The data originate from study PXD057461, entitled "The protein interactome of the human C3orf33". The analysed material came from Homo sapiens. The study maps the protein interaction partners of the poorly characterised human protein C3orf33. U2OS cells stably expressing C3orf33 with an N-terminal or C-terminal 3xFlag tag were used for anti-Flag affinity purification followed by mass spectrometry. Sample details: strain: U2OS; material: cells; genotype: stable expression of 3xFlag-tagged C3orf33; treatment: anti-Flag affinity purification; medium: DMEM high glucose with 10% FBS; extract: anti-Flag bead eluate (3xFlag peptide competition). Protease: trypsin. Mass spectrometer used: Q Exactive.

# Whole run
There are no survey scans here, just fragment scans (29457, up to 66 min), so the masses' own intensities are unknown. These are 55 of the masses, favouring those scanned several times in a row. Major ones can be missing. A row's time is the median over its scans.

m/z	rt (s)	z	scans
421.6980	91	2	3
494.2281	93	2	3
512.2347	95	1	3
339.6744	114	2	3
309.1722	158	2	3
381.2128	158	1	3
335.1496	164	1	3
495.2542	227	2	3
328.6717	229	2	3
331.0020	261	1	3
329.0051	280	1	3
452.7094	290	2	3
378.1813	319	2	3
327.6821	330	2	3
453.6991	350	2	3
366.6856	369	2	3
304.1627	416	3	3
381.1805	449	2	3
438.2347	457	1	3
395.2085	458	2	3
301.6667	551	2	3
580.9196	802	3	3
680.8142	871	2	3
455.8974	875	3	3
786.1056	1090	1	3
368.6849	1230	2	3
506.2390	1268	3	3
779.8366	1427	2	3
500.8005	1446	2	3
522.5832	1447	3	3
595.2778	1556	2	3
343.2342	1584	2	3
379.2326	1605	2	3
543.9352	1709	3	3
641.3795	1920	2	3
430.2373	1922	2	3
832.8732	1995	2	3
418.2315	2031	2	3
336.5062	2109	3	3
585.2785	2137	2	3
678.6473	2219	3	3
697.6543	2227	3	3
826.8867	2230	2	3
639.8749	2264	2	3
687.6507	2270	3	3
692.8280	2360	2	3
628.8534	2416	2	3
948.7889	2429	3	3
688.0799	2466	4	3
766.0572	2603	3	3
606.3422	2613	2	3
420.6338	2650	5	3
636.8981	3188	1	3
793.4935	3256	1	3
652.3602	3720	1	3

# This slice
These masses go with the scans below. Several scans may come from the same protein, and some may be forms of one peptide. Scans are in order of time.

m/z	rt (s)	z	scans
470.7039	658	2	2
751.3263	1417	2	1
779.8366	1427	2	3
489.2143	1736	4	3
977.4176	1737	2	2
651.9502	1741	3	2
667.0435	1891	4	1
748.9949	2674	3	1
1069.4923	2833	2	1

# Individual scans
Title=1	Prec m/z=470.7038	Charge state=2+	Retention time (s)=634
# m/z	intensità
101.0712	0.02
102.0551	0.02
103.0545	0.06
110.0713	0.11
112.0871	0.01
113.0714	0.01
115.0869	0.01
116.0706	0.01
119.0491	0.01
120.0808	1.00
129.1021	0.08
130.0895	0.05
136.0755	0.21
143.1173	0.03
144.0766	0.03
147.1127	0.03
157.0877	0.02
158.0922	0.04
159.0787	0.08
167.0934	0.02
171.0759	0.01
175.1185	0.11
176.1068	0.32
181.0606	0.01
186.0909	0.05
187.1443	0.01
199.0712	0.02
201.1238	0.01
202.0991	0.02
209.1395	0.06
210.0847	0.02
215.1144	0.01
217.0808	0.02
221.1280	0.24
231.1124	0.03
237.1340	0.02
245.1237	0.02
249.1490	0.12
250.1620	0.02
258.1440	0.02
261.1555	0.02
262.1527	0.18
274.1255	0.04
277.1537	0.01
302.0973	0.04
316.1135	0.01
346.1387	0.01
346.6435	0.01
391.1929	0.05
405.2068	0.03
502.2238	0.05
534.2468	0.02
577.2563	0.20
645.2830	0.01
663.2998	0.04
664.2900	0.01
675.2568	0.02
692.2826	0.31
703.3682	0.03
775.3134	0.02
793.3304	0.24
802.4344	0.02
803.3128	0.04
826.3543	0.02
Match: FTDE[Carbamidomethyl]ESR - 75% or anything else - 25%
Protein: Bcl-2-associated transcription factor 1 (BCLAF1, Q9NYF8), if the peptide is right
Annotated peaks:
102.06: imm(E)
112.09: imm(R-17)
120.08: imm(F)
158.09: y1-17
175.12: y1
199.07: internal TD-18
217.08: internal TD
221.13: a2
231.11: b2-18
245.12: y2-17
262.15: y2
302.10: internal DE[Carbamidomethyl]
316.11: internal E[Carbamidomethyl]E
346.14: b3-18
346.64: y5(2+)
391.19: y3
577.26: y4
675.26: y5-17
692.28: y5
775.31: y6-18
793.33: y6

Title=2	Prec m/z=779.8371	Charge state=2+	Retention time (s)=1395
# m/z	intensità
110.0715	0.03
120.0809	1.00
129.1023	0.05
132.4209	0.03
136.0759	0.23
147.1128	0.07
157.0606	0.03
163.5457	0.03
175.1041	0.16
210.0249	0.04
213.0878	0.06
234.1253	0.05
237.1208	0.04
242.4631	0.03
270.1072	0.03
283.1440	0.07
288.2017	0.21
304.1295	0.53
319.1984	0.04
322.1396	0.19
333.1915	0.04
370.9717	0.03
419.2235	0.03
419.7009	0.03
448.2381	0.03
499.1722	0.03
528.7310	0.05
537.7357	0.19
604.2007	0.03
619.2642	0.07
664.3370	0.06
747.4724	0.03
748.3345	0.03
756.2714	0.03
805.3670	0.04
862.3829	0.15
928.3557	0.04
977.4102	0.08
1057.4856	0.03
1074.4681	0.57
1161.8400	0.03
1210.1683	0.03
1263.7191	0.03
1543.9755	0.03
Match: SSFYPDGGD[Carbamidomethyl]QETAK - 65% or SSFYPDGGDQE[Carbamidomethyl]TAK - 5% or anything else - 30%
Protein: Bcl-2-associated transcription factor 1 (BCLAF1, Q9NYF8), if the peptide is right
Annotated peaks for the first candidate:
120.08: imm(F)
129.10: y1-18
136.08: imm(Y)
147.11: y1
157.06: b2-18
213.09: internal PD
270.11: internal PDG
304.13: b3-18
319.20: y3
322.14: b3
448.24: y4
499.17: internal PDGGD[Carbamidomethyl]
528.73: y10-18(2+)
537.74: y10(2+)
619.26: y11(2+)
748.33: y6
805.37: y7
862.38: y8
977.41: y9
1074.47: y10

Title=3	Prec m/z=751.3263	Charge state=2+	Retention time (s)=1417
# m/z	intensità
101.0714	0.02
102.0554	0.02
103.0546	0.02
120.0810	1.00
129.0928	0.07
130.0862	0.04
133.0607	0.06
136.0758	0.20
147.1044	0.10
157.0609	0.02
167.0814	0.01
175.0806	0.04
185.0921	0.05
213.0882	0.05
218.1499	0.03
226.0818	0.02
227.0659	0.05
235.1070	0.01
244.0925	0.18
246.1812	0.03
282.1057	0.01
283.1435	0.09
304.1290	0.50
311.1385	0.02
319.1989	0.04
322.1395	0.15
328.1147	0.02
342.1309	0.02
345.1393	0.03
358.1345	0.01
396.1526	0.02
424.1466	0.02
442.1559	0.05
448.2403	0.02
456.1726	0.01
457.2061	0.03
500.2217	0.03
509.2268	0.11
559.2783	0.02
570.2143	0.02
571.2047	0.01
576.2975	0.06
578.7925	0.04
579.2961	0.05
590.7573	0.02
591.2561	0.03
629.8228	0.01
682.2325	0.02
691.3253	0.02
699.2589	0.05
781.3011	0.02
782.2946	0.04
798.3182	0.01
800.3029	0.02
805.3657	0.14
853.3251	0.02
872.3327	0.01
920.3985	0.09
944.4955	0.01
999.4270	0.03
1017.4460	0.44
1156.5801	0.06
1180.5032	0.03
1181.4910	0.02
Match: SSFYPDGGDQETAK - 99%
Protein: Bcl-2-associated transcription factor 1 (BCLAF1, Q9NYF8)
Annotated peaks:
101.07: imm(Q)
102.06: imm(E)
120.08: imm(F)
130.09: y1-17
136.08: imm(Y)
157.06: b2-18
185.09: internal PD-28
213.09: internal PD
218.15: y2
235.11: internal SF
244.09: internal DQ
283.14: internal FY-28
304.13: b3-18
311.14: internal FY
319.20: y3
322.14: b3
358.13: internal GGDQ
442.16: internal PDGGD
448.24: y4
500.22: y10-18(2+)
509.23: y10(2+)
570.21: internal PDGGDQ
576.30: y5
590.76: y11(2+)
591.26: y11(2+) M+1
691.33: y6
805.37: y8
920.40: y9
999.43: y10-18
1017.45: y10
1180.50: y11

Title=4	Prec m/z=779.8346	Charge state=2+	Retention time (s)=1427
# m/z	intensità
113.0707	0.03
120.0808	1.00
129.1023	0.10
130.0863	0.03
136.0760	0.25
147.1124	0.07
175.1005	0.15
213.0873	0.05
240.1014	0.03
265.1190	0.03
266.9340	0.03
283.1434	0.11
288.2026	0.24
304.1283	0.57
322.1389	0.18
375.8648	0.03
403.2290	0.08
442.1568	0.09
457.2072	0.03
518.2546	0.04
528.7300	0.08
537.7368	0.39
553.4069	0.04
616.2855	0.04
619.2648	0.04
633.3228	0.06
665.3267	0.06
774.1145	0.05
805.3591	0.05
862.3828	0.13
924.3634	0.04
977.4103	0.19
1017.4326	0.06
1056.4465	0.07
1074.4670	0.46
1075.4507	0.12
Relative to scan 3, the neutral mass is about 57.02 Da heavier. Recurring here: that scan's b3. Shifted by that mass, divided by the ion's charge: that scan's y5 to 633.32, y8 to 862.38, y9 to 977.41, y10 to 1074.47, y10(2+) to 537.74.
Match: SSFYPDGGDQE[Carbamidomethyl]TAK - 70% or anything else - 30%
Protein: Bcl-2-associated transcription factor 1 (BCLAF1, Q9NYF8), if the peptide is right
Annotated peaks:
120.08: imm(F)
129.10: y1-18
130.09: y1-17
136.08: imm(Y)
147.11: y1
213.09: internal PD
304.13: b3-18
322.14: b3
442.16: internal PDGGD
528.73: y10-18(2+)
537.74: y10(2+)
616.29: y5-17
619.26: y11(2+)
633.32: y5
805.36: y7
862.38: y8
977.41: y9
1056.45: y10-18
1074.47: y10

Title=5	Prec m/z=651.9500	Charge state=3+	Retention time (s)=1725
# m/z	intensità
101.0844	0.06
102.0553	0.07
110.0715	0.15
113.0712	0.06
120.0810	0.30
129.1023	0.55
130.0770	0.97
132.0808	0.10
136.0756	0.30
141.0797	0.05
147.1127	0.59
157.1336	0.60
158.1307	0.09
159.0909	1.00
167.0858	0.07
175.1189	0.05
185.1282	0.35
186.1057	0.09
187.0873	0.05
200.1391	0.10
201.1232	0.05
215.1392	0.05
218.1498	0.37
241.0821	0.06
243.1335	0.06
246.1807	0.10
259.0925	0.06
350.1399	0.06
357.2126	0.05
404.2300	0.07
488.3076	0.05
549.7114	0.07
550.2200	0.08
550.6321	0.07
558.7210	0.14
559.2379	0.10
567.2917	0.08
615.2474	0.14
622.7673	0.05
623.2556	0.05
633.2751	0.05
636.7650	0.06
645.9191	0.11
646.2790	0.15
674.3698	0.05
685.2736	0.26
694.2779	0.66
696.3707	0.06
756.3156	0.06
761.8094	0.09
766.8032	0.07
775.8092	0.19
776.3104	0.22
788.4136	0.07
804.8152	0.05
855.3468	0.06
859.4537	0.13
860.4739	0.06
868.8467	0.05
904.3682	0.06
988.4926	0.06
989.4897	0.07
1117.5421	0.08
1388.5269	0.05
Match: [Carbamidomethyl]-GTFHDDRDDGVDYWAK - 15% or GTFH[Carbamidomethyl]DDRDDGVDYWAK - 10% or GTFHD[Carbamidomethyl]DRDDGVDYWAK - 5% or anything else - 70%
Protein: a variant or close relative of Bcl-2-associated transcription factor 1 (BCLAF1, Q9NYF8), if the peptide is right
Annotated peaks for the first candidate:
110.07: imm(H)
120.08: imm(F)
129.10: y1-18
136.08: imm(Y)
147.11: y1
159.09: imm(W)
200.14: y2-18
201.12: y2-17
218.15: y2
404.23: y3
549.71: b9-18(2+)
558.72: b9(2+)
567.29: y4
615.25: b5
636.77: b11(2+)
646.28: precursor-17(3+)
685.27: b12-18(2+)
694.28: b12(2+)
766.80: b13-18(2+)
775.81: b13(2+)
776.31: b13(2+) M+1
868.85: b14(2+)
904.37: b15(2+)

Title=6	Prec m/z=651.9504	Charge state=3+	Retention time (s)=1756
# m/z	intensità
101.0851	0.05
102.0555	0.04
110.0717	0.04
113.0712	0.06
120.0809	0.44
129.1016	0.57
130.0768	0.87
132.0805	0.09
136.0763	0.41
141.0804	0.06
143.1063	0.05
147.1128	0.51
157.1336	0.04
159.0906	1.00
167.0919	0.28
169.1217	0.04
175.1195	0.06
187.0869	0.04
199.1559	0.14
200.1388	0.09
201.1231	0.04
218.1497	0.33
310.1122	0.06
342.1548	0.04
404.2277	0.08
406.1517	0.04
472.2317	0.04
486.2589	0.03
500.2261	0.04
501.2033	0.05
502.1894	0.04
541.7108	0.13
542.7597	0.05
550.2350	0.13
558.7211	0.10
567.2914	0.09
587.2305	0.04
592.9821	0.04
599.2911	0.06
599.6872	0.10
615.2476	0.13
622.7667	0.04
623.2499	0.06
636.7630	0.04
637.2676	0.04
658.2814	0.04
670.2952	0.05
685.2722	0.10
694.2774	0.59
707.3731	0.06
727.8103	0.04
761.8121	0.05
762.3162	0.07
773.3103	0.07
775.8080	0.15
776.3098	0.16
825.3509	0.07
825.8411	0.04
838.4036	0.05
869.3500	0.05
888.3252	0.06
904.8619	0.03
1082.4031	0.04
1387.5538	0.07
Match: [Carbamidomethyl]-GTFHDDRDDGVDYWAK - 45% or GTFH[Carbamidomethyl]DDRDDGVDYWAK - 25% or anything else - 30%
Protein: a variant or close relative of Bcl-2-associated transcription factor 1 (BCLAF1, Q9NYF8), if the peptide is right
Annotated peaks for the first candidate:
110.07: imm(H)
120.08: imm(F)
129.10: y1-18
136.08: imm(Y)
147.11: y1
159.09: imm(W)
200.14: y2-18
201.12: y2-17
218.15: y2
404.23: y3
472.23: a4
500.23: b4
501.20: b8(2+)
502.19: internal DDRD
558.72: b9(2+)
567.29: y4
587.23: b10(2+)
615.25: b5
636.76: b11(2+)
637.27: b11(2+) M+1
670.30: y11(2+)
685.27: b12-18(2+)
694.28: b12(2+)
727.81: y12(2+)
775.81: b13(2+)
776.31: b13(2+) M+1
838.40: y7
869.35: b7-17
1387.55: b12

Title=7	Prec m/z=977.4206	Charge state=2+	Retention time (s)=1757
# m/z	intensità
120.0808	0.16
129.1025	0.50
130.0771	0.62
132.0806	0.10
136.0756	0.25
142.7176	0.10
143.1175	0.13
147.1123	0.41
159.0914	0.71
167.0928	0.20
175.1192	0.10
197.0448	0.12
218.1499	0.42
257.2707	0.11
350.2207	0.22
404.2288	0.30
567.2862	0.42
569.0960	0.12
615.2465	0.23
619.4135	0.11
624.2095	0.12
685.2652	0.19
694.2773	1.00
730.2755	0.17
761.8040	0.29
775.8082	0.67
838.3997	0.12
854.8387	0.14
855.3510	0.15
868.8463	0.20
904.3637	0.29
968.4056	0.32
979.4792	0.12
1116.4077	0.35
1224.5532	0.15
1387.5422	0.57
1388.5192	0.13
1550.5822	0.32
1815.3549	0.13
Match: [Carbamidomethyl]-GTFHDDRDDGVDYWAK - 25% or GTFH[Carbamidomethyl]DDRDDGVDYWAK - 15% or anything else - 60%
Protein: a variant or close relative of Bcl-2-associated transcription factor 1 (BCLAF1, Q9NYF8), if the peptide is right
Annotated peaks for the first candidate:
120.08: imm(F)
129.10: y1-18
136.08: imm(Y)
147.11: y1
159.09: imm(W)
218.15: y2
404.23: y3
567.29: y4
615.25: b5
685.27: b12-18(2+)
694.28: b12(2+)
730.28: b6
775.81: b13(2+)
838.40: y7
868.85: b14(2+)
904.36: b15(2+)
968.41: precursor-18(2+)
1224.55: y10
1387.54: b12

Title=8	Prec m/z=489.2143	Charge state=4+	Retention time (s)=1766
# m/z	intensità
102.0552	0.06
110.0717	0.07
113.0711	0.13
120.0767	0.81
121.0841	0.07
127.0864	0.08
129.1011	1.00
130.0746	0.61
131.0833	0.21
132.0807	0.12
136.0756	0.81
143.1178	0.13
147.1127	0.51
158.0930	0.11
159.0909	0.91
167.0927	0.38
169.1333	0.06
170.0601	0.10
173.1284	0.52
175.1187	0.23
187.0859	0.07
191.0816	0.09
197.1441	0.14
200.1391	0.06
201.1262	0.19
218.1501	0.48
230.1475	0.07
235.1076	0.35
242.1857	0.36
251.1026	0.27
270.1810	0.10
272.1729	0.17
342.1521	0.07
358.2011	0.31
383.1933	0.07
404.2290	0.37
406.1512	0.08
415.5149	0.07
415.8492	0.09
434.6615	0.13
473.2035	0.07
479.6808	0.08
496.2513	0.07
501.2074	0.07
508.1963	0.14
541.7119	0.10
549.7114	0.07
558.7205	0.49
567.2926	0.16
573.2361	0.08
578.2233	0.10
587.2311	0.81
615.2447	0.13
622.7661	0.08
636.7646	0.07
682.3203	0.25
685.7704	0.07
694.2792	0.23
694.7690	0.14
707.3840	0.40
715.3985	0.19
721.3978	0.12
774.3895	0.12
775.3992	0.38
Match: [Carbamidomethyl]-GTFHDDRDDGVDYWAK - 35% or GTFH[Carbamidomethyl]DDRDDGVDYWAK - 30% or anything else - 35%
Protein: a variant or close relative of Bcl-2-associated transcription factor 1 (BCLAF1, Q9NYF8), if the peptide is right
Annotated peaks for the first candidate:
110.07: imm(H)
129.10: y1-18
136.08: imm(Y)
147.11: y1
159.09: imm(W)
200.14: y2-18
201.13: y2-17
218.15: y2
404.23: y3
501.21: b8(2+)
549.71: b9-18(2+)
558.72: b9(2+)
567.29: y4
578.22: b10-18(2+)
587.23: b10(2+)
636.76: b11(2+)
682.32: y5
685.77: b12-17(2+)
694.28: b12(2+)

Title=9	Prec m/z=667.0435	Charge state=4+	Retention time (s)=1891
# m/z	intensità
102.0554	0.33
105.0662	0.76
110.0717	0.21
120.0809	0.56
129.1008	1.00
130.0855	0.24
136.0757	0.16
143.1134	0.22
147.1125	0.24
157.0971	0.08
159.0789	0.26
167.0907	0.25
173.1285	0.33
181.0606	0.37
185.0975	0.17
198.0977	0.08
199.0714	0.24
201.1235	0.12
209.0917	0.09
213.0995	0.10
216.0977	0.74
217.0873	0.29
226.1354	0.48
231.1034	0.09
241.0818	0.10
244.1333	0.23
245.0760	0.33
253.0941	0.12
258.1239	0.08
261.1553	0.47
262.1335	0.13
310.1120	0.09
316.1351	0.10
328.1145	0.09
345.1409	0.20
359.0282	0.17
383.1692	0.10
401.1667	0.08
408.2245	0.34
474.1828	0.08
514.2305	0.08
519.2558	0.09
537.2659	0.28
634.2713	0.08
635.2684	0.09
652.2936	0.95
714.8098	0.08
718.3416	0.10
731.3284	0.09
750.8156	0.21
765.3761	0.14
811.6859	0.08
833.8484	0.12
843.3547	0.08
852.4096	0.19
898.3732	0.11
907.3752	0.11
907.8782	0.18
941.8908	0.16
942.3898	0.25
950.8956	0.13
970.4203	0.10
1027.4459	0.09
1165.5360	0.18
Match: SQEEPKDTFEH[Carbamidomethyl]DPSESIDEFNK - 50% or SQEEPKDTFE[Carbamidomethyl]HDPSESIDEFNK - 10% or SQEEPKDTFEHD[Carbamidomethyl]PSESIDEFNK - 5% or anything else - 35%
Protein: Bcl-2-associated transcription factor 1 (BCLAF1, Q9NYF8), if the peptide is right
Annotated peaks for the first candidate:
102.06: imm(E)
110.07: imm(H)
120.08: imm(F)
129.10: y1-18
130.09: y1-17
147.11: y1
173.13: internal SI-28
199.07: b2-17
201.12: internal SI
216.10: b2
245.08: internal DE
261.16: y2
310.11: internal H[Carbamidomethyl]D
328.11: b3-17
345.14: b3
401.17: internal PSES
408.22: y3
474.18: b4
519.26: y4-18
537.27: y4
634.27: b16(3+)
635.27: y5-17
652.29: y5
718.34: internal PKDTFE
731.33: y18(3+)
750.82: b12(2+)
765.38: y6
833.85: b14-18(2+)
852.41: y7
898.37: b8-17
907.38: b15(2+)
907.88: b15(2+) M+1
941.89: b16-18(2+)
942.39: b16-17(2+)
950.90: b16(2+)
1165.54: y10

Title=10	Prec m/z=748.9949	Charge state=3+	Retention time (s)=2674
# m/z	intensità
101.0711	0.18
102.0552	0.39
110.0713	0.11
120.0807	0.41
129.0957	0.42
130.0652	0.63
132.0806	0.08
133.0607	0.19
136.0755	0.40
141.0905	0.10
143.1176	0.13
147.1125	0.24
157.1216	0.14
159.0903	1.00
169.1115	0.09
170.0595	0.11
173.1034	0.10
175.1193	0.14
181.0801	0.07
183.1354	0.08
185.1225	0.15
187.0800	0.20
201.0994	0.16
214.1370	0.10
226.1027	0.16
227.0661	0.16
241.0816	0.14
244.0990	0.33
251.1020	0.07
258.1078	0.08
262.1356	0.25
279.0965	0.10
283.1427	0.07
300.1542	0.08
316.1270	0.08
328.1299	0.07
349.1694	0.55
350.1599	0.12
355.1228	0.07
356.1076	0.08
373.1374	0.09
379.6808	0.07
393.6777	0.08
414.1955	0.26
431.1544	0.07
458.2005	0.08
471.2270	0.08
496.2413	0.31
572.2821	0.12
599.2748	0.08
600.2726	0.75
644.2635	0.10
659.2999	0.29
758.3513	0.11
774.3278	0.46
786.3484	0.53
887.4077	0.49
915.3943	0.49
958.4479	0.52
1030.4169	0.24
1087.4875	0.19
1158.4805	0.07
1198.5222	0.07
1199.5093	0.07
Match: GRAEGEWEDQEALDYFSDK - 99%
Protein: Bcl-2-associated transcription factor 1 (BCLAF1, Q9NYF8)
Annotated peaks:
101.07: imm(Q)
102.06: imm(E)
120.08: imm(F)
136.08: imm(Y)
147.11: y1
159.09: imm(W)
251.10: internal DY-28
258.11: internal QE
262.14: y2
279.10: internal DY
300.15: internal ALD
316.13: internal EW
349.17: y3
393.68: b7(2+)
431.15: internal WED
458.20: b8(2+)
471.23: b5
496.24: y4
599.27: y10-18(2+)
600.27: b6
644.26: b11(2+)
659.30: y5
758.35: a7
774.33: y6
786.35: b7
887.41: y7
915.39: b8
958.45: y8
1030.42: b9
1087.49: y9
1158.48: b10
1198.52: y10-17

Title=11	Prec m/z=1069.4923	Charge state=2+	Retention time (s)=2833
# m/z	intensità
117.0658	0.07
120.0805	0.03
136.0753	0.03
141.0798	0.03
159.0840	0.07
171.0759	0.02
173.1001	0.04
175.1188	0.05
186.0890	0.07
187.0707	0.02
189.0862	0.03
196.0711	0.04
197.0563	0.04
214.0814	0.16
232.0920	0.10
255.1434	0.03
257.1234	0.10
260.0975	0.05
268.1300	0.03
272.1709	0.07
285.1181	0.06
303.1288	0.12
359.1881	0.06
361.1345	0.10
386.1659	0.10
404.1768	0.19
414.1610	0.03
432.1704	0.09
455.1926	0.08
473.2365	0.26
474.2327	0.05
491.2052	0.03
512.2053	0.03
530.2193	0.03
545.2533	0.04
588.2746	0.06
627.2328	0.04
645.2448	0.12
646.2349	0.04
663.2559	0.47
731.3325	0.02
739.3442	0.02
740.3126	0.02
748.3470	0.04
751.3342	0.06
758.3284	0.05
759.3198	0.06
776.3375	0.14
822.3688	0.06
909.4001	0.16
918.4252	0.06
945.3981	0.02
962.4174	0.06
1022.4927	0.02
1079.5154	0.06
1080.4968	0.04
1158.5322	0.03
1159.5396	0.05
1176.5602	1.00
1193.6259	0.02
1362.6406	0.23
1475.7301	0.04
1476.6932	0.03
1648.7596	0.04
Match: [Carbamidomethyl]-SSATSGDIWPGLSAYDNSPR - 75% or anything else - 25%
Protein: Bcl-2-associated transcription factor 1 (BCLAF1, Q9NYF8), if the peptide is right
Annotated peaks:
117.07: a1
136.08: imm(Y)
171.08: internal TS-18
175.12: y1
189.09: internal TS
214.08: b2-18
232.09: b2
255.14: y2-17
272.17: y2
285.12: b3-18
303.13: b3
361.13: internal TSGD
386.17: b4-18
404.18: b4
414.16: internal DNSP
491.21: b5
530.22: b6-18
588.27: y5
645.24: b7-18
663.26: b7
748.35: a8
751.33: y6
758.33: b8-18
776.34: b8
822.37: y7
909.40: y8
918.43: y17(2+)
962.42: b9
1022.49: y9
1079.52: y10
1158.53: y11-18
1159.54: y11-17
1176.56: y11
1362.64: y12
1475.73: y13

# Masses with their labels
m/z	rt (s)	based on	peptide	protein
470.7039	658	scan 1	FTDE[Carbamidomethyl]ESR (uncertain)	BCLAF1, if the peptide is right
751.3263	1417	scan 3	SSFYPDGGDQETAK	BCLAF1
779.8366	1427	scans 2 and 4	SSFYPDGGDQE[Carbamidomethyl]TAK (uncertain)	BCLAF1, if the peptide is right
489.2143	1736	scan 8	[Carbamidomethyl]-GTFHDDRDDGVDYWAK (only a guess)	a variant or close relative of BCLAF1, if the peptide is right
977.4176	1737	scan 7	[Carbamidomethyl]-GTFHDDRDDGVDYWAK (only a guess)	a variant or close relative of BCLAF1, if the peptide is right
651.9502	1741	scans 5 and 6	[Carbamidomethyl]-GTFHDDRDDGVDYWAK (only a guess)	a variant or close relative of BCLAF1, if the peptide is right
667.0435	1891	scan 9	SQEEPKDTFEH[Carbamidomethyl]DPSESIDEFNK (only a guess)	BCLAF1, if the peptide is right
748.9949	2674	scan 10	GRAEGEWEDQEALDYFSDK	BCLAF1
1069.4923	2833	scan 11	[Carbamidomethyl]-SSATSGDIWPGLSAYDNSPR (uncertain)	BCLAF1, if the peptide is right

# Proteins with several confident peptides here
- Scans 3 and 10: 2 peptides of Bcl-2-associated transcription factor 1 (BCLAF1, Q9NYF8). These scans cover residues 319-332 and 369-387 of its 920 residues. Scans 1, 2, 4, 5, 6, 7, 8, 9 and 11 may belong here too.